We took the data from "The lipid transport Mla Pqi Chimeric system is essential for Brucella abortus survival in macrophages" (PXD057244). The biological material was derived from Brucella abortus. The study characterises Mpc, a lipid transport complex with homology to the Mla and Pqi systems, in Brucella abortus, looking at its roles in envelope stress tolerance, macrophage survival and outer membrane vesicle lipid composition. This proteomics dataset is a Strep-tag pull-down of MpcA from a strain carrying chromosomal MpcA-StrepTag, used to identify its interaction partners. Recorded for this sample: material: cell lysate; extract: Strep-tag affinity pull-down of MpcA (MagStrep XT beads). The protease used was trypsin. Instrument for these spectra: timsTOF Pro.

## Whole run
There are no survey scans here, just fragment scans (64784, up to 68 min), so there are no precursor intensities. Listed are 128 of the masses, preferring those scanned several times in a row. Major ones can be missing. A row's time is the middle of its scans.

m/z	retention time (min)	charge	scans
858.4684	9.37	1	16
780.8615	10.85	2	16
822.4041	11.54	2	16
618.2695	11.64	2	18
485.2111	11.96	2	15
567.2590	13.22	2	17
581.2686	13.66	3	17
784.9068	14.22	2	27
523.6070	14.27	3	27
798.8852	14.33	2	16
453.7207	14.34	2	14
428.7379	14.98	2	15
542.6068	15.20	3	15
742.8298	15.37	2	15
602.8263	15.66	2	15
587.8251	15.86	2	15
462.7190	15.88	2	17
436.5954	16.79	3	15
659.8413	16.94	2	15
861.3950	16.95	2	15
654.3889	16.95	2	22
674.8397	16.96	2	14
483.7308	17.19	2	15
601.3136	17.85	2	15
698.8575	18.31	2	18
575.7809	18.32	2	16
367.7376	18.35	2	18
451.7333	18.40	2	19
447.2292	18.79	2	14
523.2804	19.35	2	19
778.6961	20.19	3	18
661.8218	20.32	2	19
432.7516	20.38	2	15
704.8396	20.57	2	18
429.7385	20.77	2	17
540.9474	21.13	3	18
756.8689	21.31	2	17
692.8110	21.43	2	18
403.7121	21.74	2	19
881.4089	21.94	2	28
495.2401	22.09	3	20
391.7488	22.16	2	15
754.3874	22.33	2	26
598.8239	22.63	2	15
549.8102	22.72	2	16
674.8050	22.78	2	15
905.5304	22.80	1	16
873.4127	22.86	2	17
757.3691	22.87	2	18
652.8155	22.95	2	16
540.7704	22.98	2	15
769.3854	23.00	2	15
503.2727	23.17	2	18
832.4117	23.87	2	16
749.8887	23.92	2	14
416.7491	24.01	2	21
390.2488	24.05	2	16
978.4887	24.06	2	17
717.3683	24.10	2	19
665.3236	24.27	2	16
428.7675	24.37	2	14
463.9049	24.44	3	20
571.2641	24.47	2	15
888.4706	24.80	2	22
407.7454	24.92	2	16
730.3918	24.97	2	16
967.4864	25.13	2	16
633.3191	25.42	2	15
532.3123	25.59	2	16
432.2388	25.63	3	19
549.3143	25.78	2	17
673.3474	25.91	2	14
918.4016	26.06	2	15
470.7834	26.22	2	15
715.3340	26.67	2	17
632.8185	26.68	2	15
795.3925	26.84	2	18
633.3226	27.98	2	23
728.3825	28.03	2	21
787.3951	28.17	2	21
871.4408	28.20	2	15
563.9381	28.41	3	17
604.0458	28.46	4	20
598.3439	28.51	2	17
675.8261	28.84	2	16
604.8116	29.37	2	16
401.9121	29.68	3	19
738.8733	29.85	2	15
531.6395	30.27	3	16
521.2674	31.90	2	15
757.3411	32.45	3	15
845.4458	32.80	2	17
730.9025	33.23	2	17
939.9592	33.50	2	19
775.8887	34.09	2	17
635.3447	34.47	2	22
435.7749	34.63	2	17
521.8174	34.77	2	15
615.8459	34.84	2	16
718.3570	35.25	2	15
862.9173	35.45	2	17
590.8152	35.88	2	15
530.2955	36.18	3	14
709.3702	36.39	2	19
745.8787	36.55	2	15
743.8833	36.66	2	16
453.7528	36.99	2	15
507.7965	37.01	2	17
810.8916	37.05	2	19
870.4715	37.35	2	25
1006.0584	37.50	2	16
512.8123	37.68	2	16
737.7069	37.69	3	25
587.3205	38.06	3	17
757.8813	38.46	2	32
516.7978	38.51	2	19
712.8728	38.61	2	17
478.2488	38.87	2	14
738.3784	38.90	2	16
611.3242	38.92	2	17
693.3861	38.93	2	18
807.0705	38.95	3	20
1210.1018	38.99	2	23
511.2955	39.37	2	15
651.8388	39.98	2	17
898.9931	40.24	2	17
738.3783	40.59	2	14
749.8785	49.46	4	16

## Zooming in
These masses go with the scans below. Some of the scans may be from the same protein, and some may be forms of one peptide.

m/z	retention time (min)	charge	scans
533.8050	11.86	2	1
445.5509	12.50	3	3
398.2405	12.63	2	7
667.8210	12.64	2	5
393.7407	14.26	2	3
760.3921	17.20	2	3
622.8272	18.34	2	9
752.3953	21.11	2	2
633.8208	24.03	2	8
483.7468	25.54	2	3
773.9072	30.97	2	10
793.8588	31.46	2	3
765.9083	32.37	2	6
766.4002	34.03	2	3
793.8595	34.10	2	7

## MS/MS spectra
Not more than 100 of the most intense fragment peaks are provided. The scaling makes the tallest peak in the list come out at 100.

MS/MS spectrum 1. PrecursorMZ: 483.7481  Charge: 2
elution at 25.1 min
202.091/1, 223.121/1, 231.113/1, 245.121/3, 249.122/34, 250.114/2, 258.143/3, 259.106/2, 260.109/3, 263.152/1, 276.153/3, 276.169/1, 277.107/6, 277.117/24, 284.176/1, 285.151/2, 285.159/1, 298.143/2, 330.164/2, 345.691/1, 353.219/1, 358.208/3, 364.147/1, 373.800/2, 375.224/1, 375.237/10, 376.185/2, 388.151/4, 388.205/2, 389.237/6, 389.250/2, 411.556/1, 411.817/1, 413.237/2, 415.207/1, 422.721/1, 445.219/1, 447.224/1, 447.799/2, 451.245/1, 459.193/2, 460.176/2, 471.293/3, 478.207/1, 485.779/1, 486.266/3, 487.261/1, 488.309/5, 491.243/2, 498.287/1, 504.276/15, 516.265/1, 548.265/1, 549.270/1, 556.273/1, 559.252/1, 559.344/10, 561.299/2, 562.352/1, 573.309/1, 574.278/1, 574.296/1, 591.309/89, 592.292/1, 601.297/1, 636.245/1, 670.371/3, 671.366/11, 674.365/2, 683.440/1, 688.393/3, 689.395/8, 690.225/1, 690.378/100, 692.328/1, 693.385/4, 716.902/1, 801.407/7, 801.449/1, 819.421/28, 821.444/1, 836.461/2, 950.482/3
Potential peptides:
- FEVSEISR (almost certain)
Fragment assignments: {"375.237": "y3", "504.276": "y4", "591.309": "y5", "690.378": "y6", "345.691": "y6^2", "819.421": "y7", "277.117": "b2", "376.185": "b3", "245.121": "y2-17", "358.208": "y3-17", "486.266": "y4-18", "574.278": "y5-17", "801.407": "y7-18", "259.106": "b2-18", "249.122": "a2", "330.164": "SEI internal"}

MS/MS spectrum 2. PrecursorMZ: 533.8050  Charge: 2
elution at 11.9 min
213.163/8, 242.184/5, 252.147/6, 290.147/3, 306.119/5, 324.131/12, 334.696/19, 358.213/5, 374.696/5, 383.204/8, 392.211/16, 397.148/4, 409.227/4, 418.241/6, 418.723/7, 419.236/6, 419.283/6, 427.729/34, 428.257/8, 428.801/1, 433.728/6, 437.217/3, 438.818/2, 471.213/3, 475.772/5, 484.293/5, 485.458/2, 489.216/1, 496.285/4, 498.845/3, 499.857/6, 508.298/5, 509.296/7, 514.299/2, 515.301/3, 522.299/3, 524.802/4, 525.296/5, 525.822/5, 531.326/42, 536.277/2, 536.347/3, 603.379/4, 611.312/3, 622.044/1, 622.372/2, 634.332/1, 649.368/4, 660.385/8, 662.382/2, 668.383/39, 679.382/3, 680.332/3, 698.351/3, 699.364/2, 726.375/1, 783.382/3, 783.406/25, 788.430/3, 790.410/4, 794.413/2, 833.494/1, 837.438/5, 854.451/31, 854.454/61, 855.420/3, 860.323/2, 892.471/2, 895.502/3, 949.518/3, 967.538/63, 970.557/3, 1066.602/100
Potential peptides:
- VLADHLKDR (almost certain)
Fragment assignments: {"290.147": "y2", "418.241": "y3", "531.326": "y4", "668.383": "y5", "334.696": "y5^2", "783.406": "y6", "392.211": "y6^2", "854.451": "y7", "427.729": "y7^2", "967.538": "y8", "213.163": "b2", "536.277": "b5", "649.368": "b6", "514.299": "y4-17", "383.204": "y6-18^2", "418.723": "y7-18^2", "949.518": "y8-18", "524.802": "parent-18^2", "525.296": "parent-17^2", "1066.602": "parent", "242.184": "LK internal", "324.131": "ADH internal", "437.217": "LADH internal"}

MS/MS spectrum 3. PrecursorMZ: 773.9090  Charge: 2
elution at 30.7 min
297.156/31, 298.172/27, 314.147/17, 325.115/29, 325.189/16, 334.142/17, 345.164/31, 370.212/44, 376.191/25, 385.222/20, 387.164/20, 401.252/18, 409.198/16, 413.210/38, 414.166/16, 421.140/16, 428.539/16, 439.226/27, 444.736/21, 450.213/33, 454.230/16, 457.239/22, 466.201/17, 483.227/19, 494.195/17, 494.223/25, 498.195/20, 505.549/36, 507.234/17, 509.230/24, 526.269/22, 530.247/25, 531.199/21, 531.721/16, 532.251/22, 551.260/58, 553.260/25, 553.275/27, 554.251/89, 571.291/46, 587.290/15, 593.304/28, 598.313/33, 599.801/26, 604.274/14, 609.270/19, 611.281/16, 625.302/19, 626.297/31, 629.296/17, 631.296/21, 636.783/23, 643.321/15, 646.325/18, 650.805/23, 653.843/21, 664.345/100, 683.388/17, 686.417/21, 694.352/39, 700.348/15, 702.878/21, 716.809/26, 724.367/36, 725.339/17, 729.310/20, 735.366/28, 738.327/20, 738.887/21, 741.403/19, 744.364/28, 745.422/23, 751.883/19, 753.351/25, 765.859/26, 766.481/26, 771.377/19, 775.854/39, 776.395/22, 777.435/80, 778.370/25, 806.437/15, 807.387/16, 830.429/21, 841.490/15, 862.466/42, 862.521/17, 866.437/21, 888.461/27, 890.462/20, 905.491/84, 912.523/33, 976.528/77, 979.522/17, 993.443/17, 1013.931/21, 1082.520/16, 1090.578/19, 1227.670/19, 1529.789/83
Potential peptides:
- AALSNNAQIITM[Oxidation]GAR (almost certain)
Fragment assignments: {"450.213": "y4", "551.260": "y5", "664.345": "y6", "777.435": "y7", "905.491": "y8", "976.528": "y9", "1090.578": "y10", "646.325": "y12^2", "702.878": "y13^2", "457.239": "b5", "571.291": "b6", "841.490": "y8-64", "888.461": "y8-17", "444.736": "y8-17^2", "694.352": "y13-17^2", "325.189": "b4-18", "439.226": "b5-18", "553.275": "b6-18", "554.251": "b6-17", "625.302": "b7-17", "753.351": "b8-17", "866.437": "b9-17", "979.522": "b10-17", "314.147": "NAQ internal", "387.164": "SNNA internal"}

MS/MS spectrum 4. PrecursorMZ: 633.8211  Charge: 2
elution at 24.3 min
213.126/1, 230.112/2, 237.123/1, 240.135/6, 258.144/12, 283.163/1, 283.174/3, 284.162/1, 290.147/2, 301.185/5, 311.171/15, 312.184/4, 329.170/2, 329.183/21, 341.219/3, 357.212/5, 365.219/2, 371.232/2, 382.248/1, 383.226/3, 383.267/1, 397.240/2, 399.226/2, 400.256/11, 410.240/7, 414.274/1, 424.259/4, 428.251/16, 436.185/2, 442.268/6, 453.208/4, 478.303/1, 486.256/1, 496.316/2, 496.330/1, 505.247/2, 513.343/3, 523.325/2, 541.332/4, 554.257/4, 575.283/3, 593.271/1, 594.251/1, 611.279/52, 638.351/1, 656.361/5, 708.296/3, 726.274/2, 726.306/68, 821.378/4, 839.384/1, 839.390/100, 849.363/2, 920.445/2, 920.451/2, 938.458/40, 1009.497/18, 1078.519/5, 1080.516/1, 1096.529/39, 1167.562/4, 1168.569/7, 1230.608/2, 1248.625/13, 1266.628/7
Potential peptides:
- VASAVLDGTYDR (almost certain)
Fragment assignments: {"290.147": "y2", "453.208": "y3", "554.257": "y4", "611.279": "y5", "726.306": "y6", "839.390": "y7", "938.458": "y8", "1009.497": "y9", "505.247": "y9^2", "1096.529": "y10", "1167.562": "y11", "258.144": "b3", "329.183": "b4", "428.251": "b5", "541.332": "b6", "656.361": "b7", "436.185": "y3-17", "593.271": "y5-18", "594.251": "y5-17", "708.296": "y6-18", "821.378": "y7-18", "920.445": "y8-18", "1078.519": "y10-18", "575.283": "y11-18^2", "240.135": "b3-18", "311.171": "b4-18", "410.240": "b5-18", "523.325": "b6-18", "638.351": "b7-18", "301.185": "a4", "400.256": "a5", "513.343": "a6", "1266.628": "parent", "230.112": "ASA internal", "399.226": "AVLD internal"}

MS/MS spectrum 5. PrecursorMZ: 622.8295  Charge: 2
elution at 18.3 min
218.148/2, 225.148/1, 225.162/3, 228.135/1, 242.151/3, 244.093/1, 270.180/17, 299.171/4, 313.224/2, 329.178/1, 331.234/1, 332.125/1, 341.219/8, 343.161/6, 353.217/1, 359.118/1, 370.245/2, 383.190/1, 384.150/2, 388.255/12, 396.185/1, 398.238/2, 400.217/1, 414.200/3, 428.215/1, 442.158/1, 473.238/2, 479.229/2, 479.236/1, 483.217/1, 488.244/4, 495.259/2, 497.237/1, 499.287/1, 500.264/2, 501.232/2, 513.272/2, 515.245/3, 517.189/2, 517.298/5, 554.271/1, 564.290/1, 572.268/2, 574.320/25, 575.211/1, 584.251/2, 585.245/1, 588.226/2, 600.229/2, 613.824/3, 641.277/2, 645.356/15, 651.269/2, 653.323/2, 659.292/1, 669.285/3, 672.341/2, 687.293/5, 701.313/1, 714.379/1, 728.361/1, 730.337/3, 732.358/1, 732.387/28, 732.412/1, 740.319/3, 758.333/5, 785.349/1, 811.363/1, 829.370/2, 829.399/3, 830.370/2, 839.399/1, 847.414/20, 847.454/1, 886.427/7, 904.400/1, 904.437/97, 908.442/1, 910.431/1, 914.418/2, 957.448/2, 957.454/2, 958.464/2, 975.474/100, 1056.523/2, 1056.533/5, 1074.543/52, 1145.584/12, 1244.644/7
Potential peptides:
- VAVAGDSAGEGLAK (almost certain)
Fragment assignments: {"218.148": "y2", "331.234": "y3", "388.255": "y4", "517.298": "y5", "574.320": "y6", "645.356": "y7", "732.387": "y8", "847.414": "y9", "904.437": "y10", "975.474": "y11", "488.244": "y11^2", "1074.543": "y12", "1145.584": "y13", "270.180": "b3", "341.219": "b4", "398.238": "b5", "513.272": "b6", "728.361": "b9", "914.418": "b11", "313.224": "y3-18", "370.245": "y4-18", "499.287": "y5-18", "714.379": "y8-18", "829.399": "y9-18", "886.427": "y10-18", "957.454": "y11-18", "479.236": "y11-18^2", "1056.533": "y12-18", "564.290": "y13-18^2", "495.259": "b6-18", "653.323": "b8-18", "613.824": "parent-18^2", "1244.644": "parent", "228.135": "VAG internal", "242.151": "AVA internal", "244.093": "AGD internal", "299.171": "AVAG internal", "343.161": "VAGD internal", "958.464": "y11-18 iso1"}

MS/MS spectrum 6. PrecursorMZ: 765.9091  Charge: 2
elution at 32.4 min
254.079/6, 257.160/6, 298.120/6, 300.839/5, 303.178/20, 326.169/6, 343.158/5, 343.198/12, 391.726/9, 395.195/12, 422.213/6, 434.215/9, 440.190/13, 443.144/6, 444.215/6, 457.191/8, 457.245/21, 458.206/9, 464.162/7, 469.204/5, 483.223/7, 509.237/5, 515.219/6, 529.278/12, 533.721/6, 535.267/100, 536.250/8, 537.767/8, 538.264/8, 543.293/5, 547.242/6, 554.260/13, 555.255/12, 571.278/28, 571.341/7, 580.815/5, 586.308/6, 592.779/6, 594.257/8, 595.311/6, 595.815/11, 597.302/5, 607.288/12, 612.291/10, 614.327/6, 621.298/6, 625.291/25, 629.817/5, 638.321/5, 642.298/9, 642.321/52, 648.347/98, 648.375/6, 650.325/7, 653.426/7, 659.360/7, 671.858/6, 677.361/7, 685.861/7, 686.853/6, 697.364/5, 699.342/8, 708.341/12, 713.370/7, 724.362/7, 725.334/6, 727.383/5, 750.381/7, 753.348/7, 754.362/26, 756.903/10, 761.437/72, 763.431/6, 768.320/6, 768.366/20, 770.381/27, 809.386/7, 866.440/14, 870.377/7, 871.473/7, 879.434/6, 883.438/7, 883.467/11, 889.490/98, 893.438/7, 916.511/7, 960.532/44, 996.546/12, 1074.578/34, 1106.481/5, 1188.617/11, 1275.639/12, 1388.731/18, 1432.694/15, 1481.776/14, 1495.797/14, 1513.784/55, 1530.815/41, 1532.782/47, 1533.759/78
Against scan 3, the neutral mass is about 16.00 Da lighter. The peaks in common include that scan's b5 and b6. Moved by the same mass: scan 3's y4 to 434.215, y5 to 535.267, y6 to 648.347, y7 to 761.437, y8 to 889.490.
Potential peptides:
- AALSNNAQIITMGAR (almost certain)
Fragment assignments: {"303.178": "y3", "434.215": "y4", "535.267": "y5", "648.347": "y6", "761.437": "y7", "889.490": "y8", "960.532": "y9", "1074.578": "y10", "1188.617": "y11", "1275.639": "y12", "638.321": "y12^2", "1388.731": "y13", "343.198": "b4", "457.245": "b5", "571.278": "b6", "642.321": "b7", "770.381": "b8", "883.467": "b9", "996.546": "b10", "871.473": "y8-18", "529.278": "y10-17^2", "586.308": "y11-17^2", "629.817": "y12-17^2", "685.861": "y13-18^2", "554.260": "b6-17", "625.291": "b7-17", "753.348": "b8-17", "866.440": "b9-17", "543.293": "a6", "614.327": "a7", "756.903": "parent-18^2", "1530.815": "parent"}

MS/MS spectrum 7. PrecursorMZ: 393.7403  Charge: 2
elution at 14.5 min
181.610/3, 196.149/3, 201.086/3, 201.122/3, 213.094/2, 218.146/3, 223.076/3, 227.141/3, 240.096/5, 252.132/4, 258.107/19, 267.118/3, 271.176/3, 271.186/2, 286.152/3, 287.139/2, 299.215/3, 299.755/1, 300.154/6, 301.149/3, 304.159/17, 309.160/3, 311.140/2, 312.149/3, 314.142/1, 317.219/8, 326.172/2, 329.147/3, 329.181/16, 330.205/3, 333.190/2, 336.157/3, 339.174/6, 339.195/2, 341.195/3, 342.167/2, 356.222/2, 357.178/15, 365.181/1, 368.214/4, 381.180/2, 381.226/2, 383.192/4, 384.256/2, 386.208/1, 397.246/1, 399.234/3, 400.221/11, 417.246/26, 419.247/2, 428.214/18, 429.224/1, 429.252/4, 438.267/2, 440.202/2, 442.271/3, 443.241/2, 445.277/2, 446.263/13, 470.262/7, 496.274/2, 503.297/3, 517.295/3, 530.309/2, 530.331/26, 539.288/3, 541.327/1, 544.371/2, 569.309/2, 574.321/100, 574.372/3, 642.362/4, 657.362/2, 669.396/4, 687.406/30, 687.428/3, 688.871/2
Potential peptides:
- VIGAEVAK (almost certain)
Fragment assignments: {"218.146": "y2", "317.219": "y3", "446.263": "y4", "517.295": "y5", "574.321": "y6", "687.406": "y7", "470.262": "b5", "201.122": "y2-17", "669.396": "y7-18", "240.096": "GAE-18 internal", "258.107": "GAE internal", "300.154": "AEV internal", "357.178": "GAEV internal"}

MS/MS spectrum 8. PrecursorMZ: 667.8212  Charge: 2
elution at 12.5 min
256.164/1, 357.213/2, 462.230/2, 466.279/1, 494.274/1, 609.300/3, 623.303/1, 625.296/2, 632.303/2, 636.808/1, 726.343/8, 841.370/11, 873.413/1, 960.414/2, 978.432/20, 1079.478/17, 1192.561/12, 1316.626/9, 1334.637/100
Potential peptides:
- AALTHDTYSAER (almost certain)
Fragment assignments: {"462.230": "y4", "625.296": "y5", "726.343": "y6", "841.370": "y7", "978.432": "y8", "1079.478": "y9", "1192.561": "y10", "632.303": "y11^2", "256.164": "b3", "357.213": "b4", "494.274": "b5", "609.300": "b6", "873.413": "b8", "960.414": "y8-18", "623.303": "y11-18^2", "466.279": "a5", "1334.637": "parent"}

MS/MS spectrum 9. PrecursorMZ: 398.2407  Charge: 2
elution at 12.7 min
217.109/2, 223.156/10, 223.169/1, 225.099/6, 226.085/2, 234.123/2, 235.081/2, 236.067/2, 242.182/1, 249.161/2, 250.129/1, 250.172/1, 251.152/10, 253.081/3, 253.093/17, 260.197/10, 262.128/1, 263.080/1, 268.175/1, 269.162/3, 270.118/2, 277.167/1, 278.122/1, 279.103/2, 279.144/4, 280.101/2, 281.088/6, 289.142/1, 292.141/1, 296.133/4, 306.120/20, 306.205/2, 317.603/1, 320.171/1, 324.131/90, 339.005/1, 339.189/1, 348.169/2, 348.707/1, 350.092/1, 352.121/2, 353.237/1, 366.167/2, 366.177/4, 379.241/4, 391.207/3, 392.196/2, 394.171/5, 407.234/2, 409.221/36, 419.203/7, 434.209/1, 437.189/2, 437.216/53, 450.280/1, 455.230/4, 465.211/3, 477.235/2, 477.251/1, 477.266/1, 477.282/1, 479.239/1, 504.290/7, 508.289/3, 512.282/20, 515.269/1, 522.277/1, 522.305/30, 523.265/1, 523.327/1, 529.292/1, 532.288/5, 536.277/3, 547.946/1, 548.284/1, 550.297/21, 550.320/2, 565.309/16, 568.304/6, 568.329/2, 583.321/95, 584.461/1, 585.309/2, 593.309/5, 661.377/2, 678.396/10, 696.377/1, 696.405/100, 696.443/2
Relative to scan 2, this peptide measures about 271.13 Da lighter. Shared peaks include that scan's b5. Shifted by that mass: that scan's y4 to 260.197 (y2 here), y6 to 512.282 (y4 here), y7 to 583.321 (y5 here), y8 to 696.405 (y6 here).
Potential peptides:
- VLADHLK (highly likely)
Fragment assignments: {"260.197": "y2", "512.282": "y4", "583.321": "y5", "696.405": "y6", "348.707": "y6^2", "536.277": "b5", "565.309": "y5-18", "678.396": "y6-18", "508.289": "a5", "324.131": "ADH internal", "366.177": "DHL internal", "437.216": "LADH internal"}

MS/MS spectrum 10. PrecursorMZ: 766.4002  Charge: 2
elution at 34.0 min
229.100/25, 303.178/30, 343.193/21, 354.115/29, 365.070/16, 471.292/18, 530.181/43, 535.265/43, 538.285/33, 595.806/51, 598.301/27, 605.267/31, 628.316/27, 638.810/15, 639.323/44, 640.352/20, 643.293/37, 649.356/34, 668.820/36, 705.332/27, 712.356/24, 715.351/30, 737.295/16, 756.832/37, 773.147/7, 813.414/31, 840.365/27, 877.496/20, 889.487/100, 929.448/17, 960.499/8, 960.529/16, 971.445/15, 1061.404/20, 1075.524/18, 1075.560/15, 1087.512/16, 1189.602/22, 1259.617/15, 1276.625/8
Relative to scan 6, this peptide measures about 0.98 Da heavier. Recurring here: scan 6's b4, y3, y5, y8 and y9. Moved by the same mass, divided by the ion's charge: that scan's b7 to 643.293, y10 to 1075.560, y11 to 1189.602, y12 to 1276.625, y12^2 to 638.810.
Potential peptides:
- AALSNN[Deamidated]AQIITMGAR (highly likely)
Fragment assignments: {"303.178": "y3", "535.265": "y5", "889.487": "y8", "960.529": "y9", "1075.560": "y10", "538.285": "y10^2", "1189.602": "y11", "1276.625": "y12", "638.810": "y12^2", "343.193": "b4", "643.293": "b7", "1259.617": "y12-17"}

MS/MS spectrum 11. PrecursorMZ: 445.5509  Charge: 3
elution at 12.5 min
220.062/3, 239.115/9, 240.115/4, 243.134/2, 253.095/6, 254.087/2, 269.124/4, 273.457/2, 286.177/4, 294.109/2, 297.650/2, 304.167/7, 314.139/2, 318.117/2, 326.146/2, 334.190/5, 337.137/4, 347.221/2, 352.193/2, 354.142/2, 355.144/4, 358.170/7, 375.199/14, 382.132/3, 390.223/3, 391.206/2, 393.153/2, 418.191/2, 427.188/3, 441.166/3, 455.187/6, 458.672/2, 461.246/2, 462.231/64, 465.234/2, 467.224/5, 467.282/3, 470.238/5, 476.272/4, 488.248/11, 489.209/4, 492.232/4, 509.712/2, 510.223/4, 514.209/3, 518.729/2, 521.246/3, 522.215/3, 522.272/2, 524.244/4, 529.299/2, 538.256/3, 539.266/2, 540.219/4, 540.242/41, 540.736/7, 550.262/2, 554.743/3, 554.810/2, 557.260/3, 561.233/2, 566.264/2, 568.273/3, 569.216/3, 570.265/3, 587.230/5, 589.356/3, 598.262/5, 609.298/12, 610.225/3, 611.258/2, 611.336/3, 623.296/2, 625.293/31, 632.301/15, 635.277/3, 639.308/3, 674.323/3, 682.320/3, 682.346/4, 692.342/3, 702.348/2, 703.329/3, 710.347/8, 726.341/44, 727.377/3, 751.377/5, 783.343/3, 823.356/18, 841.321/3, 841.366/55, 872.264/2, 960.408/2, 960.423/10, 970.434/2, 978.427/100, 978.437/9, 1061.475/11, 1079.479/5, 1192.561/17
The same neutral mass as scan 8, at another charge and at about the same time. Recurring here: that scan's y4, y5, y6, y7, y8, y9, y10 and y11^2.
Potential peptides:
- AALTHDTYSAER (almost certain)
Fragment assignments: {"375.199": "y3", "462.231": "y4", "625.293": "y5", "726.341": "y6", "841.366": "y7", "978.427": "y8", "1079.479": "y9", "540.242": "y9^2", "1192.561": "y10", "632.301": "y11^2", "609.298": "b6", "710.347": "b7", "358.170": "y3-17", "823.356": "y7-18", "623.296": "y11-18^2", "692.342": "b7-18", "239.115": "TH internal", "253.095": "HD internal", "286.177": "ALT internal", "354.142": "THD internal", "455.187": "THDT internal", "467.224": "LTHD internal"}

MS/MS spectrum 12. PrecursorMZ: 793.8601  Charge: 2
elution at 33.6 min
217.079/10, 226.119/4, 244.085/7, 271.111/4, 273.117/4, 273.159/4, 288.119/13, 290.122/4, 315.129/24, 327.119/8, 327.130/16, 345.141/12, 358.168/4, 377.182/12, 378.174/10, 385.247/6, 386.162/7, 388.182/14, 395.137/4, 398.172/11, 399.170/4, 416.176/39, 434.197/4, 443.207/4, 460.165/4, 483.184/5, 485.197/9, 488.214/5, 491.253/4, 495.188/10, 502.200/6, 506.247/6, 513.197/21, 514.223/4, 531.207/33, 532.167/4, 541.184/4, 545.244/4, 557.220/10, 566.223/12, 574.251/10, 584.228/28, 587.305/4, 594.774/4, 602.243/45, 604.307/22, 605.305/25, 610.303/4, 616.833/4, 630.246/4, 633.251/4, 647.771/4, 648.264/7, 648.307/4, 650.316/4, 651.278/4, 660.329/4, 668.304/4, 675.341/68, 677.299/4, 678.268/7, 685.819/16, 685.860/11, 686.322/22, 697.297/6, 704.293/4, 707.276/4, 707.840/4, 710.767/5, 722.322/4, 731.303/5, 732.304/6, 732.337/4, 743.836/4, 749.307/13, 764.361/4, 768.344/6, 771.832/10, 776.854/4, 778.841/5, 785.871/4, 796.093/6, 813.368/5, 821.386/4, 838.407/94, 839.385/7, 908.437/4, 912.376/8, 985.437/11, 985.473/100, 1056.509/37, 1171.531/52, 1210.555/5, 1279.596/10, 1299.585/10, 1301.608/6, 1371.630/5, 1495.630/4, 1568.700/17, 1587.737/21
Potential peptides:
- TDAGADAFYANLSDR (almost certain)
Fragment assignments: {"377.182": "y3", "604.307": "y5", "675.341": "y6", "838.407": "y7", "985.473": "y8", "1056.509": "y9", "1171.531": "y10", "1299.585": "y12", "685.819": "y13^2", "217.079": "b2", "288.119": "b3", "345.141": "b4", "416.176": "b5", "531.207": "b6", "602.243": "b7", "749.307": "b8", "912.376": "b9", "1210.555": "b12", "273.117": "y2-17", "821.386": "y7-17", "677.299": "y13-17^2", "327.130": "b4-18", "398.172": "b5-18", "513.197": "b6-18", "584.228": "b7-18", "731.303": "b8-18", "388.182": "a5", "574.251": "a7", "315.129": "DAGA internal", "686.322": "y13^2 iso1"}

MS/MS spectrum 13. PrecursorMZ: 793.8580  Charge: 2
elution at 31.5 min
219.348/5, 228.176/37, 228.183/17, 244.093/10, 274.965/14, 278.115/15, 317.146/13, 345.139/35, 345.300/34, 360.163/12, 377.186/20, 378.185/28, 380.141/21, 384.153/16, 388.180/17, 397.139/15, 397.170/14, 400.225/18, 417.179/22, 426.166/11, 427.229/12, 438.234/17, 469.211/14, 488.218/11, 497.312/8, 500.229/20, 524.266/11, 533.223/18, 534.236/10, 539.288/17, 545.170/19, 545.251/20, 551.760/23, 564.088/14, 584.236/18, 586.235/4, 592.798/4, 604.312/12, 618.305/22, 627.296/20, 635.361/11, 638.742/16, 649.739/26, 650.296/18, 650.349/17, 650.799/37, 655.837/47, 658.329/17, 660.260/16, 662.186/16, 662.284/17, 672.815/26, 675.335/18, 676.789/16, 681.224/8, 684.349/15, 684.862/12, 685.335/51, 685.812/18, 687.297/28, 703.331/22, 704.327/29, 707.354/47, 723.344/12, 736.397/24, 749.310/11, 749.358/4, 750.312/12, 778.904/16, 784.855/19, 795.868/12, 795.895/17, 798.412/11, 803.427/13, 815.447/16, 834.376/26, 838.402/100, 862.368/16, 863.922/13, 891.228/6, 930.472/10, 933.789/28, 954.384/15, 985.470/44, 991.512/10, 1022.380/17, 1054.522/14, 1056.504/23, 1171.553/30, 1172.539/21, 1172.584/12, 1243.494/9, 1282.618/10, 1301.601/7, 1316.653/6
Same precursor as scan 12, but 2 min earlier. Recurring here: scan 12's b8, y5, y6, y7, y8, y9, y10 and y13^2.
Potential peptides:
- TDAGADAFYANLSDR (almost certain)
Fragment assignments: {"604.312": "y5", "675.335": "y6", "838.402": "y7", "985.470": "y8", "1056.504": "y9", "1171.553": "y10", "650.296": "y12^2", "685.812": "y13^2", "345.139": "b4", "749.310": "b8", "658.329": "y6-17", "584.236": "b7-18", "317.146": "a4", "784.855": "parent-18^2", "244.093": "DAG internal"}

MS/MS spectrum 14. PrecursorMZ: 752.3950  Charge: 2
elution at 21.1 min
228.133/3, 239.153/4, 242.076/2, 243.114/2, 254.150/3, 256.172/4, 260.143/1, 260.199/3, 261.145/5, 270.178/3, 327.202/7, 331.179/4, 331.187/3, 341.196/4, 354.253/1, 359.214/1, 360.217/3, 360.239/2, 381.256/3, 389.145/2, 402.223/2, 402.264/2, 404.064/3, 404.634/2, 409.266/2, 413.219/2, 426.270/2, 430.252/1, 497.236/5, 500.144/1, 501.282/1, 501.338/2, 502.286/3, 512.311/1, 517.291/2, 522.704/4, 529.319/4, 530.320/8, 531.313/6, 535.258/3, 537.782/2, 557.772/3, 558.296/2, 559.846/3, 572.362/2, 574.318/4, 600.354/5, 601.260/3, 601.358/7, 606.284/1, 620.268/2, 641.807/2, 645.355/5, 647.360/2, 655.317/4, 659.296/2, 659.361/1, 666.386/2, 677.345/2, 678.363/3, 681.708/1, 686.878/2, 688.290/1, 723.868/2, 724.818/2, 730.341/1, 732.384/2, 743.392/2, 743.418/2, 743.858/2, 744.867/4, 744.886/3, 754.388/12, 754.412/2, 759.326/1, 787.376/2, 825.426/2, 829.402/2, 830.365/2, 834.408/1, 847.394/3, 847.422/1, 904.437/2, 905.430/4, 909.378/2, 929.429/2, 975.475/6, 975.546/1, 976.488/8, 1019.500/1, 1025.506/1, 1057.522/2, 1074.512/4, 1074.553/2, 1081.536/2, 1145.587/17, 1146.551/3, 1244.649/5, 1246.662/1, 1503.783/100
Relative to scan 5, the neutral mass is about 259.13 Da heavier. Shared peaks include scan 5's y6, y7, y8, y9, y10, y11, y12 and y13. Shifted by that mass: scan 5's b3 to 529.319 (b5 here), b4 to 600.354 (b6 here).
Potential peptides:
- MKVAVAGDSAGEGLAK (almost certain)
Fragment assignments: {"517.291": "y5", "574.318": "y6", "645.355": "y7", "732.384": "y8", "847.422": "y9", "904.437": "y10", "975.475": "y11", "1074.553": "y12", "537.782": "y12^2", "1145.587": "y13", "1244.649": "y14", "686.878": "y15^2", "260.143": "b2", "359.214": "b3", "430.252": "b4", "529.319": "b5", "600.354": "b6", "829.402": "y9-18", "1057.522": "y12-17", "678.363": "y15-17^2", "243.114": "b2-17", "341.196": "b3-18", "413.219": "b4-17", "754.388": "b8-18", "572.362": "a6", "743.392": "parent-18^2", "1503.783": "parent", "228.133": "VAG internal"}

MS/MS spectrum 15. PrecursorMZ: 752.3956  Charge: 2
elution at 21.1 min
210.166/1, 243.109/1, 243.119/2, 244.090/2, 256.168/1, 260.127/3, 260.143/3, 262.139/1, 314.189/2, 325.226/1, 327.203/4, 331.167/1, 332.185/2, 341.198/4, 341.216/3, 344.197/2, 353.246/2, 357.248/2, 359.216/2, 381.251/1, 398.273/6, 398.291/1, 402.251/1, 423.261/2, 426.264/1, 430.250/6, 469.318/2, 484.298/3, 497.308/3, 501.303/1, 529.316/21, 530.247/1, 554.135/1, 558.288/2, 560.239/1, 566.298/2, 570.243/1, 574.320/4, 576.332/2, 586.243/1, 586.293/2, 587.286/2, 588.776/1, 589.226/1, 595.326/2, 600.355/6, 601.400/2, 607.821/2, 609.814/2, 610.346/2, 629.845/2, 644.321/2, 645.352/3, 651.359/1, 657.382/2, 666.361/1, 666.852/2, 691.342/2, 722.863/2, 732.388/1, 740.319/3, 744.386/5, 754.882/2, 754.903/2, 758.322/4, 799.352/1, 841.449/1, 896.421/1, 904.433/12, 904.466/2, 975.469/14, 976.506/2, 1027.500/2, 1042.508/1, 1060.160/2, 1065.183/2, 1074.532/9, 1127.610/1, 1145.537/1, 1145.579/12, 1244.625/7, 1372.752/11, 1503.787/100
The same precursor as scan 14 and at about the same time. Recurring here: scan 14's y6, y7, y8, y10, y11, y12, y13 and y14.
Potential peptides:
- MKVAVAGDSAGEGLAK (almost certain)
Fragment assignments: {"574.320": "y6", "645.352": "y7", "732.388": "y8", "904.433": "y10", "975.469": "y11", "1074.532": "y12", "1145.579": "y13", "1244.625": "y14", "1372.752": "y15", "260.143": "b2", "359.216": "b3", "430.250": "b4", "529.316": "b5", "600.355": "b6", "657.382": "b7", "587.286": "b13^2", "243.119": "b2-17", "341.198": "b3-18", "402.251": "a4", "1503.787": "parent", "244.090": "AGD internal", "341.216": "VAVA internal"}

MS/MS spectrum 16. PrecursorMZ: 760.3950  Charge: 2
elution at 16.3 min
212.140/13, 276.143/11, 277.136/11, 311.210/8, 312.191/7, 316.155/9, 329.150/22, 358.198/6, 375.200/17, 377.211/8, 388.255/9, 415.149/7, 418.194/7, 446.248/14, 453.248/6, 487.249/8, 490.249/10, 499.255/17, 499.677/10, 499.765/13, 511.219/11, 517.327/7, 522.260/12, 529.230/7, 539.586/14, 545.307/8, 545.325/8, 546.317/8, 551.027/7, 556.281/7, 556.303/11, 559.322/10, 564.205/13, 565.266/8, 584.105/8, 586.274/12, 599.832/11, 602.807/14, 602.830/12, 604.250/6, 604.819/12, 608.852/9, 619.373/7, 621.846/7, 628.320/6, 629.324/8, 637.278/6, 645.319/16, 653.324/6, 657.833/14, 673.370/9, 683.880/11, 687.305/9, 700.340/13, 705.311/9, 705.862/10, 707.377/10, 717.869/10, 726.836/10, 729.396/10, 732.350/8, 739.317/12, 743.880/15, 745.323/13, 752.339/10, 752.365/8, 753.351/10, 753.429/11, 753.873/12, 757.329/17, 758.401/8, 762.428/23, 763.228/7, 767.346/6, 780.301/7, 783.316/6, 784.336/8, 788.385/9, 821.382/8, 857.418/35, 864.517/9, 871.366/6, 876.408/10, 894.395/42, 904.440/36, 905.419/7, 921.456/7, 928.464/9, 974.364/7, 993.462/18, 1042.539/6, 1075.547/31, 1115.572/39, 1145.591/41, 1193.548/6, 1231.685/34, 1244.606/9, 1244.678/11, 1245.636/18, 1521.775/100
Compared with scan 15, this peptide measures about 16.00 Da heavier. Recurring here: scan 15's y10 and y13. Shifted by that mass: scan 15's b2 to 276.143, b4 to 446.248, b5 to 545.307, b7 to 673.370.
Potential peptides:
- M[Oxidation]KVAVAGDSAGEGLAK (almost certain)
Fragment assignments: {"388.255": "y4", "904.440": "y10", "1145.591": "y13", "276.143": "b2", "375.200": "b3", "446.248": "b4", "545.307": "b5", "673.370": "b7", "788.385": "b8", "556.303": "y6-18", "628.320": "y7-17", "212.140": "b2-64", "311.210": "b3-64", "857.418": "b9-18", "928.464": "b10-18", "586.274": "b13-18^2"}

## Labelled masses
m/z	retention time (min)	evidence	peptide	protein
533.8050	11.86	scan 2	VLADHLKDR	eryI
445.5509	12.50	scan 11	AALTHDTYSAER	eryI
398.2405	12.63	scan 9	VLADHLK	eryI
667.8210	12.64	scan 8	AALTHDTYSAER	eryI
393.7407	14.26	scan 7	VIGAEVAK	eryI
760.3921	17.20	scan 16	M[Oxidation]KVAVAGDSAGEGLAK	eryI
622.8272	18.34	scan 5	VAVAGDSAGEGLAK	eryI
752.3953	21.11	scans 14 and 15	MKVAVAGDSAGEGLAK	eryI
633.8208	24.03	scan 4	VASAVLDGTYDR	eryI
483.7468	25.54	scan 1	FEVSEISR	eryI
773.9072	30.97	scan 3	AALSNNAQIITM[Oxidation]GAR	eryI
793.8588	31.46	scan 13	TDAGADAFYANLSDR	eryI
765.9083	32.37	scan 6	AALSNNAQIITMGAR	eryI
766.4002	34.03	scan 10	AALSNN[Deamidated]AQIITMGAR	eryI
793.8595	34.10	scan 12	TDAGADAFYANLSDR	eryI

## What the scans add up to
- Scans 1, 2, 3, 4, 5, 6, 7, 8, 9, 10, 11, 12, 13, 14, 15 and 16: 10 peptides of D-erythrulose-4-phosphate isomerase (eryI, Q9ZB26). These scans cover residues 1-60 and 83-117 of its 151 residues.